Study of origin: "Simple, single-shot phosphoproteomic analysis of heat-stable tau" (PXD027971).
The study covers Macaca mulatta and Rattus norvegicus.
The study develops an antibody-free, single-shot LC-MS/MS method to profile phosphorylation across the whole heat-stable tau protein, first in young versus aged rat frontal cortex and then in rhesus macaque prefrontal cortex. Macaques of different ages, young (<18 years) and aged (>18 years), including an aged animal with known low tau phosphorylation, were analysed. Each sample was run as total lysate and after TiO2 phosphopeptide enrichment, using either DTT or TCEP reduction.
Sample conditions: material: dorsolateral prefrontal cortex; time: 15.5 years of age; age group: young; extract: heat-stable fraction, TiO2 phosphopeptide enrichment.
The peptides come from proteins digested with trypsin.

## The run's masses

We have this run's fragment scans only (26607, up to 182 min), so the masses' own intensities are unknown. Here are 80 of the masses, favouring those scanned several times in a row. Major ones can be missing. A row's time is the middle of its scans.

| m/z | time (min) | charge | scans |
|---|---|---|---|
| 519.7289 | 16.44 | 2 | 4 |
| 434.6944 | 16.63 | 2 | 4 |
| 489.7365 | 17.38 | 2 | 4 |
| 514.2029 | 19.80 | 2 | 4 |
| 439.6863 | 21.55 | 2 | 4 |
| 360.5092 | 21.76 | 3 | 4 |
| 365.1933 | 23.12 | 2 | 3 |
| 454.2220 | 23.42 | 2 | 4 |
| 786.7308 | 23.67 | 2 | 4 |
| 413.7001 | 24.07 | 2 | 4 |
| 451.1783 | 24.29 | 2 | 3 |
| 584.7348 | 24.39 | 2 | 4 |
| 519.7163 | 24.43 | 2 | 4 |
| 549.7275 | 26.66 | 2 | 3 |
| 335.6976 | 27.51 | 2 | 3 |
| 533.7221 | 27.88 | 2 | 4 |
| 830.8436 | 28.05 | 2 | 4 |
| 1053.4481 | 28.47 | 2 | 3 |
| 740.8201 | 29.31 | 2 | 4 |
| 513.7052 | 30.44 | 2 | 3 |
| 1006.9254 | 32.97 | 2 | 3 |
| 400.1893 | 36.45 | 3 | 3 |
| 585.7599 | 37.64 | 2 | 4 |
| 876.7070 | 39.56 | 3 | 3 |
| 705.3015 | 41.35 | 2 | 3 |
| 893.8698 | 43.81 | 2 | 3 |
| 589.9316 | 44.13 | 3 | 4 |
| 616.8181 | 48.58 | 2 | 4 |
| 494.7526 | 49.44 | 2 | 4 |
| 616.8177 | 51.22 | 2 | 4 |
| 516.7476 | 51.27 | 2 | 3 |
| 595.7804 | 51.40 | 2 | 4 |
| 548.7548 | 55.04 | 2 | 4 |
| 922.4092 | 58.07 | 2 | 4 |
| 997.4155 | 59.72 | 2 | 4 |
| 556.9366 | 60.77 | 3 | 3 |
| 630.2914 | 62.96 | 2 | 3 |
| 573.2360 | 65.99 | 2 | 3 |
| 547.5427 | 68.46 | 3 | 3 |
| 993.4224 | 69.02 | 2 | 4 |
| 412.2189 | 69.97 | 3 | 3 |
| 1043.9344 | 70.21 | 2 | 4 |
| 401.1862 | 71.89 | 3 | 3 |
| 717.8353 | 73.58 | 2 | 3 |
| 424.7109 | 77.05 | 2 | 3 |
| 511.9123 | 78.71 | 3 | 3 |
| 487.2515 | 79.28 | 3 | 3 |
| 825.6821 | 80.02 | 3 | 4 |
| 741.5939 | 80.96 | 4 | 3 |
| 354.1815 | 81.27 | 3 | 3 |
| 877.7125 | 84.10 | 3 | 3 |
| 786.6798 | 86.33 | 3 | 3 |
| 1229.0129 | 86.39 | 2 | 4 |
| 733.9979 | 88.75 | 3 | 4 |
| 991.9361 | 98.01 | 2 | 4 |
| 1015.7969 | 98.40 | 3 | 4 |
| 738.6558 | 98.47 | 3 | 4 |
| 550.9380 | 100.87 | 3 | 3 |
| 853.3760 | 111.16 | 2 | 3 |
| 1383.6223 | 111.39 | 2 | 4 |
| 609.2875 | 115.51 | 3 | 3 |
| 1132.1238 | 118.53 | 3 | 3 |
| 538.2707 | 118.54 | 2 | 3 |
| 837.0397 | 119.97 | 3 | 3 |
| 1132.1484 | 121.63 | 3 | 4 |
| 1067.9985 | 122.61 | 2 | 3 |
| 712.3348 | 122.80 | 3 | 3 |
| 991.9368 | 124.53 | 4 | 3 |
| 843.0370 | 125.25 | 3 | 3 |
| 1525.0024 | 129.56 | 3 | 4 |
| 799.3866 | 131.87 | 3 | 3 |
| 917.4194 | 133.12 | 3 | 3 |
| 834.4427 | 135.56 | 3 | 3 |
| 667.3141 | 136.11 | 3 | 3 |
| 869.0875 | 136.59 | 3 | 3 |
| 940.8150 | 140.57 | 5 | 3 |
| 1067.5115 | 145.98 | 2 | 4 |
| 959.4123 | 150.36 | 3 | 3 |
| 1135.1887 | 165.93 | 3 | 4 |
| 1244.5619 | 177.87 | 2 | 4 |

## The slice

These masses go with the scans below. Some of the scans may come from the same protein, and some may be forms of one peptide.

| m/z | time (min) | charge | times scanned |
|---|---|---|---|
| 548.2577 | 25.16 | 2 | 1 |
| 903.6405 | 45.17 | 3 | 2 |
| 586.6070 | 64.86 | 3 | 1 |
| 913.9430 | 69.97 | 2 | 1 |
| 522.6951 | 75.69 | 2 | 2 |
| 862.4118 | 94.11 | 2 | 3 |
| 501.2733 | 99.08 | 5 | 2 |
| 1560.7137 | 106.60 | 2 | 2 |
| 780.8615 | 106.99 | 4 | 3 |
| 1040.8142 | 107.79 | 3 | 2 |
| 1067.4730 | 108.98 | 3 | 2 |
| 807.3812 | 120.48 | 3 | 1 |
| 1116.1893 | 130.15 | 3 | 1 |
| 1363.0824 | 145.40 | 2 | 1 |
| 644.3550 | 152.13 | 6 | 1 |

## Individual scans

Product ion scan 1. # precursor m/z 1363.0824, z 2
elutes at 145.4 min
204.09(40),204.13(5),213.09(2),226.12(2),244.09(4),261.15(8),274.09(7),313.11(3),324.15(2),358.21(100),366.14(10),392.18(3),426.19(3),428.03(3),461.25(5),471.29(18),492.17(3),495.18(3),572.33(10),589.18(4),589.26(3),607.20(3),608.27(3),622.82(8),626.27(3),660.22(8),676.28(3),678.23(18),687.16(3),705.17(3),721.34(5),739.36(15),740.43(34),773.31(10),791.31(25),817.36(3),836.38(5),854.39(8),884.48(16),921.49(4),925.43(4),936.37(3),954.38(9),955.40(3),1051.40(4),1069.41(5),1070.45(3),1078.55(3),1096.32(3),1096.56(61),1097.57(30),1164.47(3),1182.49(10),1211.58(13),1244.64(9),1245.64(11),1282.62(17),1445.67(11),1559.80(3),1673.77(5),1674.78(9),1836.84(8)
Ions assigned:
y2: 204.13
int. DP: 213.09
int. GDA: 244.09
y3: 261.15
y4: 358.21
int. LYD: 392.18
y5: 471.29
b5-H3PO4: 492.17
y6: 572.33
b7-H3PO4: 678.23
b6-H2O: 687.16
b6: 705.17
y8: 740.43
b8-H3PO4: 791.31
y10: 884.48
b9-H3PO4: 954.38
b10-H3PO4: 1069.41
y12-H2O: 1078.55
y12: 1096.56
b11-H3PO4: 1182.49
y13: 1211.58
y14: 1282.62
y15: 1445.67
y17: 1673.77
y17 M+1: 1674.78
y18: 1836.84
Rank 1: DSYS(ph)GDALYDLYADPDGSPATLPGGK (confidence 55%) / DS(ph)YSGDALYDLYADPDGSPATLPGGK (confidence 40%)
Protein: APC membrane recruitment protein 2 (AMER2, F7HQM9)

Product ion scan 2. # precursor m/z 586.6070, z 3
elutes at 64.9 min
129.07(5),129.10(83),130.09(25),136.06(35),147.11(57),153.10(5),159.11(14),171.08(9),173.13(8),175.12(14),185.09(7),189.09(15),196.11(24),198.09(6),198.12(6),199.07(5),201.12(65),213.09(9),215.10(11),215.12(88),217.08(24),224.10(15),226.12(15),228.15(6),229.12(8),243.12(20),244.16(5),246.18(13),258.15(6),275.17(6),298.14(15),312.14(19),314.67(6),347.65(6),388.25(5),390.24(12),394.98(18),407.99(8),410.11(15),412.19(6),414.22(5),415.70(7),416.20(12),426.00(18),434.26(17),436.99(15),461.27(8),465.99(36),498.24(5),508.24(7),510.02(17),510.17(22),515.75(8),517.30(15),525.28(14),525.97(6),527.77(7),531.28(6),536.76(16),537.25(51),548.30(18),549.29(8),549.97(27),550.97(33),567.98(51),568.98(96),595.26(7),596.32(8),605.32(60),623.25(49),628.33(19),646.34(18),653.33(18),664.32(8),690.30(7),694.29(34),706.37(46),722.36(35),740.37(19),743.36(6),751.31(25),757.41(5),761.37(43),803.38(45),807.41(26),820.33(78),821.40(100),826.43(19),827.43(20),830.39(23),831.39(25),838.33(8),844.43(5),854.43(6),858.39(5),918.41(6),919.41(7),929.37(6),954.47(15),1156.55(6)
Ions assigned:
y1-H2O: 129.10
y1-NH3: 130.09
y1: 147.11
b2: 228.15
y2: 246.18
b5++: 312.14
b6++: 347.65
y4: 390.24
b4-H3PO4: 412.19
y5: 461.27
b4: 510.17
b5-H3PO4: 525.28
y6-NH3: 531.28
y6: 548.30
a5: 595.26
b6-H3PO4: 596.32
y7: 605.32
b5: 623.25
b7-H3PO4: 653.33
b15-H3PO4++: 664.32
b6: 694.29
y8: 706.37
b8-H3PO4: 740.37
b7: 751.31
y9-H2O: 803.38
b8-H2O: 820.33
y9: 821.40
b8: 838.33
b9-H2O: 919.41
b10-H3PO4: 954.47
Rank 1: RAS(ph)DLAGSVDTGSAGSVK (confidence 99%)
Protein: Caskin-1 (CASKIN1, F6QHA2)

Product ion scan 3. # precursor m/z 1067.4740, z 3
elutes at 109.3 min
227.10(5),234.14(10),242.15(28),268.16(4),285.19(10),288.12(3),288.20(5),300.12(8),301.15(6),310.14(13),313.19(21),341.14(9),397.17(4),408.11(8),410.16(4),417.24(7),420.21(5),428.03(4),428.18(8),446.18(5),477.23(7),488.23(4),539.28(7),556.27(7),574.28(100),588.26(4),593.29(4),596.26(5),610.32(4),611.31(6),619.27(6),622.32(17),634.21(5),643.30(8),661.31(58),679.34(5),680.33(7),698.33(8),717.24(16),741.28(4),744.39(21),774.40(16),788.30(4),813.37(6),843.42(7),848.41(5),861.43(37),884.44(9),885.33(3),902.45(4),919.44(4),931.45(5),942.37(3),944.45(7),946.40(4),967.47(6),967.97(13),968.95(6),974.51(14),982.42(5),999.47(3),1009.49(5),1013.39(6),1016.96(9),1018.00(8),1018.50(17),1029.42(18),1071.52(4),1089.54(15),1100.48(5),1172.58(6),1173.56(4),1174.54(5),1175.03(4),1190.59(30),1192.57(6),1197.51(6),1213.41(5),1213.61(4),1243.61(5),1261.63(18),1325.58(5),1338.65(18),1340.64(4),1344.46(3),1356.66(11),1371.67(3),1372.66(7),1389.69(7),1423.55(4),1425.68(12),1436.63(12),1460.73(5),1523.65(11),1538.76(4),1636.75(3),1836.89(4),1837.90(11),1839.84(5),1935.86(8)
Ions assigned:
int. PE: 227.10
y2: 234.14
b3: 242.15
a4: 285.19
int. ASE: 288.12
int. TAQ: 301.15
b4: 313.19
int. PGGE: 341.14
int. PET(ph): 408.11
y4: 420.21
int. PGGES: 428.18
y5: 477.23
b6: 539.28
y6-H2O: 556.27
y6: 574.28
b7-H3PO4: 622.32
int. PET(ph)PE: 634.21
y7-H2O: 643.30
y7: 661.31
y8: 774.40
y9-H2O: 843.42
b9-H3PO4: 848.41
y9: 861.43
y20-H2O++: 944.45
b9: 946.40
y10: 974.51
b10-H3PO4: 1029.42
y11-H2O: 1071.52
y11: 1089.54
y12-H2O: 1172.58
y12-NH3: 1173.56
y12: 1190.59
b12-H3PO4: 1197.51
y13-H2O: 1243.61
y13: 1261.63
b14-H3PO4: 1325.58
y14-H2O: 1371.67
y14-NH3: 1372.66
y14: 1389.69
b14: 1423.55
y15: 1460.73
Rank 1: AGLAPET(ph)PET(ph)PAGASETAQATDLSLSPGGESK (confidence 95%)
Protein: Proline rich transmembrane protein 2 (PRRT2, F6YBL7)

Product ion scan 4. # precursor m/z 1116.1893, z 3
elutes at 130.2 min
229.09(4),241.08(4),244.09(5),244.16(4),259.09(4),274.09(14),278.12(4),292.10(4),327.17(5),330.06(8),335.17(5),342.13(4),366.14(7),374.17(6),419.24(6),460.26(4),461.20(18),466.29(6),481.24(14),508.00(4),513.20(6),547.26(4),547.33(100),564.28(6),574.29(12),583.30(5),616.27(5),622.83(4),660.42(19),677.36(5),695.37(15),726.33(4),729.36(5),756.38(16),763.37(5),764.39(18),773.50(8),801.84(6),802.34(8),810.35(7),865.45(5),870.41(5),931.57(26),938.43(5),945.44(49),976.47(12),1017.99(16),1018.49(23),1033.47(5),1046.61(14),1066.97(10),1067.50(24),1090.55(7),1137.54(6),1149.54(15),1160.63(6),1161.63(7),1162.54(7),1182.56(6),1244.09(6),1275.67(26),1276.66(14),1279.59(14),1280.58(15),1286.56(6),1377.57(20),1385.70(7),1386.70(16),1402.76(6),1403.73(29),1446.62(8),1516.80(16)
Ions assigned: nothing assigned
Rank 1: unknown

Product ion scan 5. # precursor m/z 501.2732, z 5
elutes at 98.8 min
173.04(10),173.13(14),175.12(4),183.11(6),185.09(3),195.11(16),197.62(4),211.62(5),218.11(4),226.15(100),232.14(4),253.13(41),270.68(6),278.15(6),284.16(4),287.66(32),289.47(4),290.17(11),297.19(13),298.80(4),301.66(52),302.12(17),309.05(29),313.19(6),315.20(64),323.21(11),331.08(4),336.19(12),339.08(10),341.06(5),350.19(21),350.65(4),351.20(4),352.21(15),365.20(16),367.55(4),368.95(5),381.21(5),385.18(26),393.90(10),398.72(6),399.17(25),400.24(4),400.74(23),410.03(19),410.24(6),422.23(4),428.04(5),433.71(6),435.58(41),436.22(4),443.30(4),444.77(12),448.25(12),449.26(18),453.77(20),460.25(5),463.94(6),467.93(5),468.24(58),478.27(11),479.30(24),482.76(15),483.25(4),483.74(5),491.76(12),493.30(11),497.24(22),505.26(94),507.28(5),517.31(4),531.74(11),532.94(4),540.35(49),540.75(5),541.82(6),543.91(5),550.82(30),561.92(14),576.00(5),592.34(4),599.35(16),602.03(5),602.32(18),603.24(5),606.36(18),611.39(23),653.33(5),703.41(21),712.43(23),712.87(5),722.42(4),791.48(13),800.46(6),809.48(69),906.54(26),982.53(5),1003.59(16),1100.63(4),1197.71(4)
Ions assigned:
b3++: 183.11
int. SP: 185.09
int. PP: 195.11
b4++: 211.62
int. PK: 226.15
b5-H3PO4++: 253.13
y5++: 270.68
int. PVS: 284.16
y3-H2O: 297.19
b8+++: 298.80
b6-H3PO4++: 301.66
b5++: 302.12
int. SPK: 313.19
y3: 315.20
int. PKP: 323.21
b7-H3PO4++: 350.19
b6++: 350.65
b3: 365.20
y11+++: 367.55
int. PPVS: 381.21
b8-H3PO4++: 398.72
b7++: 399.17
int. SPKP: 410.24
b4: 422.23
y4: 443.30
y9-H2O++: 444.77
b9-H3PO4++: 448.25
y9++: 453.77
b13+++: 468.24
int. PPPVS: 478.27
b10-H3PO4++: 491.76
y10-H2O++: 493.30
b9++: 497.24
b5-H3PO4: 505.26
int. PKPPP: 517.31
b10-H2O++: 531.74
b15+++: 532.94
y5: 540.35
b10++: 540.75
y11-H2O++: 541.82
y11++: 550.82
y12++: 599.35
b6-H3PO4: 602.32
b5: 603.24
int. PPVSPK: 606.36
y6: 611.39
b12++: 653.33
y14-NH3++: 703.41
y7: 712.43
y8-H2O: 791.48
y8: 809.48
y9: 906.54
b10-H3PO4: 982.53
y10: 1003.59
y11: 1100.63
y12: 1197.71
Rank 1: RAHGT(ph)PPPVSPKPPPPPTAPKPAK (confidence 99%)
Protein: Caskin-1 (CASKIN1, F6QHA2)

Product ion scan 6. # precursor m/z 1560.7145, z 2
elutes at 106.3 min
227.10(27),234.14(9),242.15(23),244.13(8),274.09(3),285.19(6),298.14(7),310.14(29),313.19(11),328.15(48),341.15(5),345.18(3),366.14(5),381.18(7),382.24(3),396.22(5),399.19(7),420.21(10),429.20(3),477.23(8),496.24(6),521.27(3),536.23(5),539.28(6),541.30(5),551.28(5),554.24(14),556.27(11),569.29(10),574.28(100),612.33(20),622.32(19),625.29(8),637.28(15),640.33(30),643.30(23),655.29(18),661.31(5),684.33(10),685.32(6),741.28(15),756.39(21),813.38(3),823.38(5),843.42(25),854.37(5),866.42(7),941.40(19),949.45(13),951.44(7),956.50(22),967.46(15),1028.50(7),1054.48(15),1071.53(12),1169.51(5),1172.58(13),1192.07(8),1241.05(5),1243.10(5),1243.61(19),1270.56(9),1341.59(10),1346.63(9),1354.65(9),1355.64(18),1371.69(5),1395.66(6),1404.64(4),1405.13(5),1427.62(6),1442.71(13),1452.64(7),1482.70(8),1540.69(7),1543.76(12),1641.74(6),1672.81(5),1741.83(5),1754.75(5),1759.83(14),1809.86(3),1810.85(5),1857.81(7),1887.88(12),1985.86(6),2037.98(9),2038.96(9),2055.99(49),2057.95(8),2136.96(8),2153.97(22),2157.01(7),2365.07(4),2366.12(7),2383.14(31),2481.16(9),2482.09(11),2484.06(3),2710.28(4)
Against scan 3, this peptide measures about 79.99 Da lighter. The peaks in common include scan 3's b3, b4, b6, y2, y4, y5 and y6. Moved by the same mass: that scan's b9 to 866.42.
Ions assigned:
int. PE: 227.10
y2: 234.14
b3: 242.15
a4: 285.19
int. APE: 298.14
int. PET-H2O: 310.14
b4: 313.19
int. PET: 328.15
int. PGGE: 341.15
y3-H2O: 345.18
int. APET: 399.19
y4: 420.21
int. TPET: 429.20
y5: 477.23
int. PETPA: 496.24
b6-H2O: 521.27
b6: 539.28
int. PETPE: 554.24
y6-H2O: 556.27
y6: 574.28
a7: 612.33
b7-H2O: 622.32
b7: 640.33
y7-H3PO4: 643.30
int. PETPET: 655.29
y7: 741.28
y8-H3PO4: 756.39
y9-H3PO4: 843.42
y8: 854.37
b9: 866.42
y9: 941.40
b10-H2O: 949.45
y10-H3PO4: 956.50
b10: 967.46
y22-H3PO4++: 1028.50
y10: 1054.48
y11-H3PO4: 1071.53
y11: 1169.51
y12-H3PO4: 1172.58
y25-H3PO4++: 1192.07
y25++: 1241.05
y13-H3PO4: 1243.61
y12: 1270.56
y13: 1341.59
y28-H3PO4++: 1355.64
y14-H3PO4: 1371.69
y15-H3PO4: 1442.71
y14-NH3: 1452.64
y15: 1540.69
y16-H3PO4: 1543.76
y16: 1641.74
y17-H3PO4: 1672.81
y18-H3PO4: 1759.83
y18: 1857.81
y20-H3PO4: 1887.88
y20: 1985.86
y22-H3PO4: 2055.99
y22: 2153.97
y23-H3PO4: 2157.01
y25-H3PO4: 2383.14
y28-H3PO4: 2710.28
Rank 1: AGLAPETPETPAGASETAQATDLSLS(ph)PGGESK (confidence 99%)
Protein: Proline rich transmembrane protein 2 (PRRT2, F6YBL7)

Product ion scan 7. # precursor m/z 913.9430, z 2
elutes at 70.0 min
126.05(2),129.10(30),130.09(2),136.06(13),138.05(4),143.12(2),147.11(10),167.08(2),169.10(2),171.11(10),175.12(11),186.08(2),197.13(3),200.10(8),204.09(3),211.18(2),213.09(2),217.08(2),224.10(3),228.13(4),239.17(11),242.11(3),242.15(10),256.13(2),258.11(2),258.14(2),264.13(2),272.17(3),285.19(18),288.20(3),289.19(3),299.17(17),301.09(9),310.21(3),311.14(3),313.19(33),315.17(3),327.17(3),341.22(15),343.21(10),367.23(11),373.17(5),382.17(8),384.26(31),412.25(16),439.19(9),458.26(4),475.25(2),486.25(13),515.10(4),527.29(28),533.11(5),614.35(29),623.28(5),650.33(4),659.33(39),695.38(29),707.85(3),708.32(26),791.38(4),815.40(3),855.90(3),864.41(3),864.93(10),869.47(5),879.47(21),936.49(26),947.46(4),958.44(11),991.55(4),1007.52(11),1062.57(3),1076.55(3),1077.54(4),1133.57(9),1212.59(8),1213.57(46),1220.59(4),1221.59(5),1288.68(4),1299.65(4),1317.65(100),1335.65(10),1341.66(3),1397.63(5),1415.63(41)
Ions assigned:
a2: 143.12
int. PA: 169.10
b2: 171.11
y1: 175.12
int. AAG: 200.10
int. PSG-H2O: 224.10
int. PSG: 242.11
b3: 242.15
int. SPA: 256.13
b4: 299.17
int. AAGL: 313.19
y3: 343.21
a5: 384.26
b5: 412.25
y5: 527.29
y15-H3PO4++: 659.33
y7: 695.38
y15++: 708.32
y19-NH3++: 855.90
y19++: 864.41
y9: 879.47
y10: 936.49
y11: 1007.52
y12-H3PO4: 1076.55
y13-H3PO4: 1133.57
y14-H3PO4: 1220.59
y14-H3PO4 M+1: 1221.59
y15-H3PO4: 1317.65
y15: 1415.63
Rank 1: VAAGLPSGS(ph)AGPSPAPSPAR (confidence 80%) / VAAGLPS(ph)GSAGPSPAPSPAR (confidence 20%)
Protein: Caskin-1 (CASKIN1, F6QHA2)

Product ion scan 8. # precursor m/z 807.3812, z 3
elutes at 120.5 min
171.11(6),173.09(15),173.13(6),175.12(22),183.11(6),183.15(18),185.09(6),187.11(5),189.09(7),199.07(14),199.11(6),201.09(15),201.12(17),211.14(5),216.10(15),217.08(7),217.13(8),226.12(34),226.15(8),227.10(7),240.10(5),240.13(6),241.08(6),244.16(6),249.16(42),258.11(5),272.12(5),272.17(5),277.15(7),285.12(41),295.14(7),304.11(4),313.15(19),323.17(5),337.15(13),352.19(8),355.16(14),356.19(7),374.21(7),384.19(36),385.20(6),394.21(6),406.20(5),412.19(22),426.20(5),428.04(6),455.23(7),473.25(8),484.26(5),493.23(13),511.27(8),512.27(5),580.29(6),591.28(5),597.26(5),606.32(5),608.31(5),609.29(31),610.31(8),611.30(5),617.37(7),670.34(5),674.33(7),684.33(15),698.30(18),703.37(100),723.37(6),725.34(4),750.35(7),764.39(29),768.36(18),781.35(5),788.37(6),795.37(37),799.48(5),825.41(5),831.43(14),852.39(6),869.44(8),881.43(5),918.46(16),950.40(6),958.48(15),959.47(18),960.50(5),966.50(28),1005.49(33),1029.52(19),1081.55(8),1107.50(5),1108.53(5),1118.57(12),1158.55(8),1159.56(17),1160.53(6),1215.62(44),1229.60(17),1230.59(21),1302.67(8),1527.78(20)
Ions assigned:
int. LS-CO: 173.13
y1: 175.12
int. LS-H2O: 183.11
int. PL-CO: 183.15
int. SP: 185.09
b2-NH3: 199.07
int. LS: 201.12
int. PL: 211.14
b2: 216.10
int. QP: 226.12
b3-H3PO4: 285.12
int. SQP-H2O: 295.14
int. SQP: 313.15
y7++: 352.19
b4-H3PO4: 384.19
y4: 406.20
int. PGAW: 412.19
y5: 493.23
y6: 606.32
y12++: 608.31
b7-H3PO4: 609.29
y7: 703.37
y16++: 764.39
b8-H3PO4: 795.37
y8: 831.43
y9: 918.46
y10: 1005.49
b12-H3PO4: 1107.50
y11: 1118.57
y23-NH3++: 1158.55
y12: 1215.62
y13: 1302.67
y16: 1527.78
Rank 1: SQS(ph)VPGAWPGASPLSSQPLSGSSR (confidence 98%)
Protein: Tensin-1 (EGK_04781, G7N8W0)

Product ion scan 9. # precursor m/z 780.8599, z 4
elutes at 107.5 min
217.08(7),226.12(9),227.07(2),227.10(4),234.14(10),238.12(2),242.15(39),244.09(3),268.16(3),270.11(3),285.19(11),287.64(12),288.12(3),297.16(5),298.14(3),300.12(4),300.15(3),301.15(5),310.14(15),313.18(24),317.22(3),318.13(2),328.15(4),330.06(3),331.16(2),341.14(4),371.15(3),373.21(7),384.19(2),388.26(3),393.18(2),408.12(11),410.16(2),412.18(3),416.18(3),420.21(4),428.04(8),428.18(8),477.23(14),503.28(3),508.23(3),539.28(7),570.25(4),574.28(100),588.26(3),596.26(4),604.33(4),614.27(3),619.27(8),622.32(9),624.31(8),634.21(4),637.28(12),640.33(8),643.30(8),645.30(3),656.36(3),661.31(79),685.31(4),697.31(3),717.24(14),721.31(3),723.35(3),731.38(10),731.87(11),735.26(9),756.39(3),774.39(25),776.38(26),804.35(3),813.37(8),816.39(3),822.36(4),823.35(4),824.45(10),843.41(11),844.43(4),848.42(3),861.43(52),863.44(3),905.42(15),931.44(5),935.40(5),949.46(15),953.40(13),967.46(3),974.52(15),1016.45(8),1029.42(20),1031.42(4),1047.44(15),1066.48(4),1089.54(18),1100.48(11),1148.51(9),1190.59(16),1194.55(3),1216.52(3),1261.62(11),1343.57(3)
Same neutral mass as scan 6, in a different charge state. A modification may sit on another residue here, which would move the fragments between the two sites. Shared peaks include that scan's b3, b4, b6, b7, y2, y4, y5 and y6.
Ions assigned:
int. SE: 217.08
int. PAG: 226.12
int. PE: 227.10
y2: 234.14
b3: 242.15
int. GGE: 244.09
int. ASE-H2O: 270.11
a4: 285.19
y6++: 287.64
int. ASE: 288.12
int. PAGA: 297.16
int. APE: 298.14
int. SET-H2O: 300.12
int. TAQ: 301.15
int. PET-H2O: 310.14
b4: 313.18
int. SET: 318.13
int. PET: 328.15
y7++: 331.16
int. PGGE: 341.14
int. PAGAS: 384.19
int. PET(ph): 408.12
int. QATD: 416.18
y4: 420.21
int. PGGES: 428.18
y5: 477.23
b6: 539.28
y6: 574.28
b7-H2O: 622.32
b7: 640.33
y7-H2O: 643.30
y7: 661.31
int. PETPET(ph): 735.26
y8-H2O: 756.39
y8: 774.39
y9-H2O: 843.41
b9-H2O: 848.42
y9: 861.43
b10-H3PO4: 949.46
y10: 974.52
b10-H2O: 1029.42
b10: 1047.44
y11: 1089.54
y12: 1190.59
y13: 1261.62
b14: 1343.57
Rank 1: AGLAPETPET(ph)PAGASETAQATDLSLSPGGESK (confidence 80%) / AGLAPET(ph)PETPAGASETAQATDLSLSPGGESK (confidence 15%)
Protein: Proline rich transmembrane protein 2 (PRRT2, F6YBL7)

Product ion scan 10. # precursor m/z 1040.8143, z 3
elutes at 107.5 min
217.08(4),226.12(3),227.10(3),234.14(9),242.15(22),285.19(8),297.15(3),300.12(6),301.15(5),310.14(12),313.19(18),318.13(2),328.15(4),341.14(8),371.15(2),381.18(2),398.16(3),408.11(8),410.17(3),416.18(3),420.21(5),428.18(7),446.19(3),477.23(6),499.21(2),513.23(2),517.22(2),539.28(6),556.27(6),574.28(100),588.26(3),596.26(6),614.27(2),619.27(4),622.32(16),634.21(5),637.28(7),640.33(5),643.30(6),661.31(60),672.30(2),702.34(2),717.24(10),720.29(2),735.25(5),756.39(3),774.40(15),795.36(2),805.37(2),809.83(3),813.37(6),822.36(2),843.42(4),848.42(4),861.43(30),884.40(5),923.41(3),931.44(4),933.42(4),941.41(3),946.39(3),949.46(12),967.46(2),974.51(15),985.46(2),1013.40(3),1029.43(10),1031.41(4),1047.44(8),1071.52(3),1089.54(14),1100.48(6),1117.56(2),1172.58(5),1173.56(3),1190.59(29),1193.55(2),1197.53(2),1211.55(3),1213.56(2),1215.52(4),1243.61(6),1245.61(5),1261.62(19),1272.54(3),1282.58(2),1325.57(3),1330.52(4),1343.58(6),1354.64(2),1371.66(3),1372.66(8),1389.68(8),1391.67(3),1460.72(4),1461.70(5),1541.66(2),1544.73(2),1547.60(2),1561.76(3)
Same neutral mass as scan 6, in a different charge state. A modification may sit on another residue here, which would move the fragments between the two sites. Recurring here: that scan's b3, b4, b6, y2, y4, y5 and y6.
Ions assigned:
int. SE: 217.08
int. PAG: 226.12
int. PE: 227.10
y2: 234.14
b3: 242.15
a4: 285.19
int. PAGA: 297.15
int. SET-H2O: 300.12
int. TAQ: 301.15
int. PET-H2O: 310.14
b4: 313.19
int. SET: 318.13
int. PET: 328.15
int. PGGE: 341.14
int. PET(ph): 408.11
int. QATD: 416.18
y4: 420.21
int. PGGES: 428.18
y5: 477.23
int. PAGASE: 513.23
b6: 539.28
y6-H2O: 556.27
y6: 574.28
b7-H3PO4: 622.32
int. PET(ph)PE: 634.21
y7-H2O: 643.30
y7: 661.31
b7: 720.29
int. PET(ph)PET: 735.25
y8-H2O: 756.39
y8: 774.40
y9-H2O: 843.42
b9-H3PO4: 848.42
y9: 861.43
b9: 946.39
b10-H3PO4: 949.46
y10: 974.51
b10-H2O: 1029.43
b10: 1047.44
y11-H2O: 1071.52
y11: 1089.54
b12-H3PO4: 1117.56
y12-H2O: 1172.58
y12-NH3: 1173.56
y12: 1190.59
b12: 1215.52
y13-H2O: 1243.61
b14-H3PO4: 1245.61
y13: 1261.62
b13: 1272.54
b14-H2O: 1325.57
b14: 1343.58
y14-H2O: 1371.66
y14-NH3: 1372.66
y14: 1389.68
y15: 1460.72
b16-H2O: 1541.66
y16-NH3: 1544.73
y16: 1561.76
Rank 1: AGLAPET(ph)PETPAGASETAQATDLSLSPGGESK (confidence 85%) / AGLAPETPET(ph)PAGASETAQATDLSLSPGGESK (confidence 15%)
Protein: Proline rich transmembrane protein 2 (PRRT2, F6YBL7)

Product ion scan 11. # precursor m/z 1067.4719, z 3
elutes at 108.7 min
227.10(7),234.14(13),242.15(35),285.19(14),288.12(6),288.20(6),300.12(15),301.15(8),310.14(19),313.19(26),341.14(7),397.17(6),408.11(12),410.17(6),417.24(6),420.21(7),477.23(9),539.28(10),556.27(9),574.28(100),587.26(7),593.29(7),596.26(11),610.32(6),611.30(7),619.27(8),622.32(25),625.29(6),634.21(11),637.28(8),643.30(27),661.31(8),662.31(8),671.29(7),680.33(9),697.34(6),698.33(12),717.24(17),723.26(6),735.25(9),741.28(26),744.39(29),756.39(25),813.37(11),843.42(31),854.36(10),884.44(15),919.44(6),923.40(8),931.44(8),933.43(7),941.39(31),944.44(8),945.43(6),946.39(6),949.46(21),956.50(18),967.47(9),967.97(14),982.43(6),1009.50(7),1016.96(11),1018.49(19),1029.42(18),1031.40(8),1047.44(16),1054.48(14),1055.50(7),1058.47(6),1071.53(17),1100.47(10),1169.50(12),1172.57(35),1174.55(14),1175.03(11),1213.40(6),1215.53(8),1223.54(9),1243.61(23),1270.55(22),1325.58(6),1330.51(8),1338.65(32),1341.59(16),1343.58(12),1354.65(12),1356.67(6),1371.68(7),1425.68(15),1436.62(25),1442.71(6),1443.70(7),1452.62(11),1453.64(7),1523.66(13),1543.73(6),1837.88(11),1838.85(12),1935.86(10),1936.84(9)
Same precursor as scan 3. A modification may sit on another residue here, which would move the fragments between the two sites. The peaks in common include scan 3's b3, b4, b6, b9, y2, y4, y5 and y6.
Ions assigned:
int. PE: 227.10
y2: 234.14
b3: 242.15
a4: 285.19
int. ASE: 288.12
int. TAQ: 301.15
b4: 313.19
int. PGGE: 341.14
int. PET(ph): 408.11
y4: 420.21
y5: 477.23
b6: 539.28
y6-H2O: 556.27
y6: 574.28
b7-H3PO4: 622.32
int. PET(ph)PE: 634.21
y7-H3PO4: 643.30
y13++: 671.29
y7-H2O: 723.26
y7: 741.28
y8-H3PO4: 756.39
y9-H3PO4: 843.42
y8: 854.36
y9: 941.39
y20-H3PO4++: 944.44
b9: 946.39
b10-H3PO4: 949.46
y10-H3PO4: 956.50
b10-H2O: 1029.42
b10: 1047.44
y10: 1054.48
y11-H3PO4: 1071.53
y11: 1169.50
y12-H3PO4: 1172.57
b13-H3PO4: 1174.55
b12: 1215.53
y13-H3PO4: 1243.61
y12: 1270.55
b14-H2O: 1325.58
y13: 1341.59
b14: 1343.58
y14-H3PO4: 1371.68
y15-H3PO4: 1442.71
y15-H3PO4 M+1: 1443.70
y14-NH3: 1452.62
y15-NH3: 1523.66
y16-H3PO4: 1543.73
Rank 1: AGLAPET(ph)PETPAGASETAQATDLSLS(ph)PGGESK (confidence 99%)
Protein: Proline rich transmembrane protein 2 (PRRT2, F6YBL7)

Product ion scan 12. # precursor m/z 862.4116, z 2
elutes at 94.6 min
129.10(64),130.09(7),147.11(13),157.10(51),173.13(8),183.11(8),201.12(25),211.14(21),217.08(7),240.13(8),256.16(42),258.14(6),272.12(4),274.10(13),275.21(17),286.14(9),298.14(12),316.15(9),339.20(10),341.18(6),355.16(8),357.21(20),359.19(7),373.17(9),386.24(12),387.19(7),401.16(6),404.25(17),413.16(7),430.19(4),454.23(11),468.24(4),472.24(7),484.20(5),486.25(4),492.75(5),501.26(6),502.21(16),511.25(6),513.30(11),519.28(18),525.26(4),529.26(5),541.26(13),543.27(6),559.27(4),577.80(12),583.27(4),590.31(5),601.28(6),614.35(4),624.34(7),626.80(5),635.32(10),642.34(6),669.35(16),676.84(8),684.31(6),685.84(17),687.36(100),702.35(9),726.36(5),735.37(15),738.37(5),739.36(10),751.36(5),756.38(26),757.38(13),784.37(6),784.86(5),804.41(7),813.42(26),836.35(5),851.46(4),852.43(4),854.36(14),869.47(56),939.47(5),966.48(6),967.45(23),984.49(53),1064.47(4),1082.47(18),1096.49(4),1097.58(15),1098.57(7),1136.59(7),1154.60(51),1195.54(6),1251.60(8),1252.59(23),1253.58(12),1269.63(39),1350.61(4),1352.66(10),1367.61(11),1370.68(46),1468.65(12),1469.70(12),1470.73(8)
Ions assigned: nothing assigned
Rank 1: not identified

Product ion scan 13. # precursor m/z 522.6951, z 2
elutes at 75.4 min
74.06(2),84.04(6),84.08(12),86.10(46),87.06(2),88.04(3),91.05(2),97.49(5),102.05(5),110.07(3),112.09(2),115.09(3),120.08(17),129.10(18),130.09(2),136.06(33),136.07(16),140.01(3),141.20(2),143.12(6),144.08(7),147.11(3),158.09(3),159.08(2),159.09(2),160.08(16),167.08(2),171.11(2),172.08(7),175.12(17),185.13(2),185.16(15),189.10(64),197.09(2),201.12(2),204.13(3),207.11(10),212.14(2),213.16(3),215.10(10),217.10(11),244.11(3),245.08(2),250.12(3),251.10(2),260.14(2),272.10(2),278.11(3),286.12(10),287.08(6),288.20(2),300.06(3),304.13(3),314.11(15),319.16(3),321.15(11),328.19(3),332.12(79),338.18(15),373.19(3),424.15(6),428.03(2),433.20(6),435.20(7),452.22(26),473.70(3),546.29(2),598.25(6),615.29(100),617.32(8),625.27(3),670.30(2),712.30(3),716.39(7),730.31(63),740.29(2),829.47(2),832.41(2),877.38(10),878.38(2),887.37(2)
Ions assigned:
immonium N: 87.06
immonium D: 88.04
immonium R-NH3: 112.09
immonium F: 120.08
immonium Y: 136.07
a1: 140.01
y1-NH3: 158.09
y1: 175.12
b2-H3PO4: 217.10
int. YN-CO: 250.12
int. YN: 278.11
a2: 287.08
y2-NH3: 321.15
b3-H3PO4: 332.12
y2: 338.18
y3-NH3: 435.20
y3: 452.22
precursor-H3PO4++: 473.70
y4-NH3: 598.25
y4: 615.29
y5-H2O: 712.30
y5: 730.31
y6: 877.38
Rank 1: S(ph)FDYNYR (confidence 99%)
Protein: Serine/arginine-rich splicing factor 10 (SRSF10, A0A1D5QUA9)

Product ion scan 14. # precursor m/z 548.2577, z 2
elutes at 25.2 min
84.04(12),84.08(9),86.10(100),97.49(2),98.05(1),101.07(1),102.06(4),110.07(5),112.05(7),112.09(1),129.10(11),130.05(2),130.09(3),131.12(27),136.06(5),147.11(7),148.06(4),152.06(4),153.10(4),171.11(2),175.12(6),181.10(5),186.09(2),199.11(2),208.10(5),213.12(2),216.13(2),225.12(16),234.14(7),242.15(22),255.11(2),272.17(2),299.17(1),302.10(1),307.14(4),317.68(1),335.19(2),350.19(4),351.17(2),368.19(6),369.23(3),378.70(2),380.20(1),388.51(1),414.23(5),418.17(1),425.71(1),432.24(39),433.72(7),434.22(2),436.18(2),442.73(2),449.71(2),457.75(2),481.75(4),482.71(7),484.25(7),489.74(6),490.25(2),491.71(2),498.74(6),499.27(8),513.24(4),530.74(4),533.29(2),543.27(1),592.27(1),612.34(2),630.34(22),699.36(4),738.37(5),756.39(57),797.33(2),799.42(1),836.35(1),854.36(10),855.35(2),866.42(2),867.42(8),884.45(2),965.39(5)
Ions assigned:
immonium Q-NH3: 84.04
immonium K-NH3: 84.08
immonium L/I: 86.10
immonium Q: 101.07
y1-H2O: 129.10
y1-NH3: 130.09
y1: 147.11
int. PT-CO: 171.11
int. PT-H2O: 181.10
int. QG: 186.09
int. PT: 199.11
y2-H2O: 216.13
b2-NH3: 225.12
y2: 234.14
b2: 242.15
b3: 299.17
y3: 335.19
y7-H3PO4++: 350.19
b4-H3PO4: 368.19
y8-H3PO4++: 378.70
y4-H2O: 414.23
y4: 432.24
y9-H3PO4++: 442.73
y9-H2O++: 482.71
y9++: 491.71
precursor-H3PO4++: 499.27
y5: 533.29
y6-H2O: 612.34
y6: 630.34
y7-H3PO4: 699.36
y8-H3PO4: 756.39
y8-H2O: 836.35
y8: 854.36
y9-H3PO4: 884.45
y9-NH3: 965.39
Rank 1: IQGS(ph)PTPTSK (confidence 99%)
Protein: Caskin-1 (CASKIN1, F6QHA2)

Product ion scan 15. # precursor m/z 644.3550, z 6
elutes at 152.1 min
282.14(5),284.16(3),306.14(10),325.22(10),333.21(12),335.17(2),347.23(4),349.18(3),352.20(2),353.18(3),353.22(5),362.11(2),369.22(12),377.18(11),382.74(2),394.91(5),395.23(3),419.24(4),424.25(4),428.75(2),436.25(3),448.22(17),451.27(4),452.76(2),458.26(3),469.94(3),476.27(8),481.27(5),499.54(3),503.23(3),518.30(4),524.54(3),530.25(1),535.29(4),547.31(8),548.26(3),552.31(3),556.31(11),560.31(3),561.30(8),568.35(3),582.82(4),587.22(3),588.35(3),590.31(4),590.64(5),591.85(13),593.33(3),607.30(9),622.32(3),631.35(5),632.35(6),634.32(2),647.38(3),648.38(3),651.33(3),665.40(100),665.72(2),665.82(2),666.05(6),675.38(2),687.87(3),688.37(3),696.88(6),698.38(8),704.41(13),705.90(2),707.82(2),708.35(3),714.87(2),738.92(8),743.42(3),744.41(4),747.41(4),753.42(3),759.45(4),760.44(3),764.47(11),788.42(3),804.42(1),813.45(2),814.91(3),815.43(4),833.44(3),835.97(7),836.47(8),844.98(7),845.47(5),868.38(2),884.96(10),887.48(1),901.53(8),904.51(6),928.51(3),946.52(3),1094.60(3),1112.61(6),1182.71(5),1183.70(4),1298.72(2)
Ions assigned:
int. PPS: 282.14
int. SPV: 284.16
b3-NH3: 306.14
int. PVK: 325.22
y6++: 333.21
y3-NH3: 352.20
int. PPGT: 353.18
int. PAAL: 353.22
int. PPS(ph): 362.11
y3: 369.22
b4-NH3: 377.18
y7++: 382.74
y11+++: 394.91
int. PALH: 419.24
int. PAALA: 424.25
b9-H2O++: 428.75
b5-NH3: 448.22
y8++: 451.27
y14+++: 469.94
int. PALHV: 518.30
b12-H2O++: 556.31
b6-H2O: 560.31
b6-NH3: 561.30
y5: 568.35
int. PPS(ph)PGA: 587.22
y17+++: 590.31
y17+++ M+1: 590.64
y11++: 591.85
b7-H2O: 631.35
y6-NH3: 648.38
y6: 665.40
b15-H2O++: 696.88
y20+++: 698.38
y14++: 704.41
y15-H3PO4++: 738.92
b16-H2O++: 753.42
b8-H2O: 759.45
b8-NH3: 760.44
y7: 764.47
y17-H3PO4++: 835.97
y17-H3PO4++ M+1: 836.47
y17++: 884.96
y8: 901.53
b12-NH3: 1112.61
y11: 1182.71
Rank 1: QPPAALAKPPGTPPSLGTSPVKPPS(ph)PGAPALHVPAKPPR (confidence 85%) / none of these (confidence 15%)
Protein: Caskin-1 (CASKIN1, F6QHA2)

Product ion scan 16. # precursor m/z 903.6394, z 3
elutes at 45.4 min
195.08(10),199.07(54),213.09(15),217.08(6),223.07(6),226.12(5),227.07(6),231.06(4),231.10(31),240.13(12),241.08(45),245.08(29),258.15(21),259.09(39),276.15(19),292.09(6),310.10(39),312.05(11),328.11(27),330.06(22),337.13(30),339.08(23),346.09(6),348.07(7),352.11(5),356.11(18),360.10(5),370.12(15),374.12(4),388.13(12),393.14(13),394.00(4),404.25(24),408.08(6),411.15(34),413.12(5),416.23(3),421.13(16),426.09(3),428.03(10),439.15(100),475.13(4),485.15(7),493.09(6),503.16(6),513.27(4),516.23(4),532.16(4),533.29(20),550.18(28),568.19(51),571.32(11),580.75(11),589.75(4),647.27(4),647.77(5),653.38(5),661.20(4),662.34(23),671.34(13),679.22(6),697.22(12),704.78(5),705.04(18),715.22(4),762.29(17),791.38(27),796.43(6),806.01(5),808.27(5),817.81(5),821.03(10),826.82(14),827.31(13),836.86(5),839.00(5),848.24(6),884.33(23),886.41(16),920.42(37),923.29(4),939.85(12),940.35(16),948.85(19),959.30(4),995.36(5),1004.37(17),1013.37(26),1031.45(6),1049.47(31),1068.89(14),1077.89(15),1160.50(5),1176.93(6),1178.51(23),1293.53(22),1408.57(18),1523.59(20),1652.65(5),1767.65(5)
Ions assigned:
int. ED-CO: 217.08
int. ED-H2O: 227.07
int. DD: 231.06
a2: 231.10
b2-H2O: 241.08
int. ED: 245.08
y2-H2O: 258.15
b2: 259.09
y2: 276.15
b3-H3PO4: 328.11
int. DDD: 346.09
int. EED-H2O: 356.11
int. DED: 360.10
int. EEE-H2O: 370.12
int. EED: 374.12
int. EEE: 388.13
y3: 404.25
b3-H2O: 408.08
b3: 426.09
int. DEDD: 475.13
int. EEED: 503.16
y8-H2O++: 516.23
y4: 533.29
y9-H2O++: 580.75
y9++: 589.75
y10++: 647.27
y10++ M+1: 647.77
y5: 662.34
y11++: 704.78
y12++: 762.29
y6: 791.38
y13-H2O++: 817.81
y13++: 826.82
y14++: 884.33
y7: 920.42
y15-H2O++: 939.85
y15-NH3++: 940.35
y15++: 948.85
b8-H3PO4: 959.30
y16-H2O++: 1004.37
y16++: 1013.37
y8-H2O: 1031.45
y8: 1049.47
y17-H2O++: 1068.89
y17++: 1077.89
y9-H2O: 1160.50
y19-H3PO4++: 1176.93
y9: 1178.51
y10: 1293.53
y11: 1408.57
y12: 1523.59
y13: 1652.65
y14: 1767.65
Rank 1: EES(ph)EEEEDEDDDEEEEEEKEK (confidence 99%)
Protein: Protein DEK (DEK, H9ESD0)

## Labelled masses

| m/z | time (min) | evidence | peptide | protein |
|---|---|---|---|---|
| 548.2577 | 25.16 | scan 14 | IQGS(ph)PTPTSK | CASKIN1 |
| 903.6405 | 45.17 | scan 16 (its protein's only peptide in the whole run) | EES(ph)EEEEDEDDDEEEEEEKEK | DEK (rests on one peptide) |
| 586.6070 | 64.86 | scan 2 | RAS(ph)DLAGSVDTGSAGSVK | CASKIN1 |
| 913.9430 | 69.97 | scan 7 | VAAGLPSGS(ph)AGPSPAPSPAR (site uncertain) | CASKIN1 |
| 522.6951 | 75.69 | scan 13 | S(ph)FDYNYR | SRSF10 |
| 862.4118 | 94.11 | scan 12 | unknown | - |
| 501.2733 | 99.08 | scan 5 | RAHGT(ph)PPPVSPKPPPPPTAPKPAK | CASKIN1 |
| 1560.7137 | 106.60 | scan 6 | AGLAPETPETPAGASETAQATDLSLS(ph)PGGESK | PRRT2 |
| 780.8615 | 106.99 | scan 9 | AGLAPETPET(ph)PAGASETAQATDLSLSPGGESK (site uncertain) | PRRT2 |
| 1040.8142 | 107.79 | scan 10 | AGLAPET(ph)PETPAGASETAQATDLSLSPGGESK (site uncertain) | PRRT2 |
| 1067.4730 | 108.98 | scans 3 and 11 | AGLAPET(ph)PETPAGASETAQATDLSLS(ph)PGGESK | PRRT2 |
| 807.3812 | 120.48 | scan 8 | SQS(ph)VPGAWPGASPLSSQPLSGSSR | Tensin-1 (G7N8W0) |
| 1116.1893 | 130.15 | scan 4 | unknown | - |
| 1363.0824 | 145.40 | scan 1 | DSYS(ph)GDALYDLYADPDGSPATLPGGK (site uncertain) | AMER2 |
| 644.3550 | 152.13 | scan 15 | QPPAALAKPPGTPPSLGTSPVKPPS(ph)PGAPALHVPAKPPR | CASKIN1 |

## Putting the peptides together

- Scans 2, 5, 7, 14 and 15: 5 peptides of Caskin-1 (CASKIN1, F6QHA2). These scans cover residues 985-1002, 1239-1248 and 1262-1344 of its 1428 residues.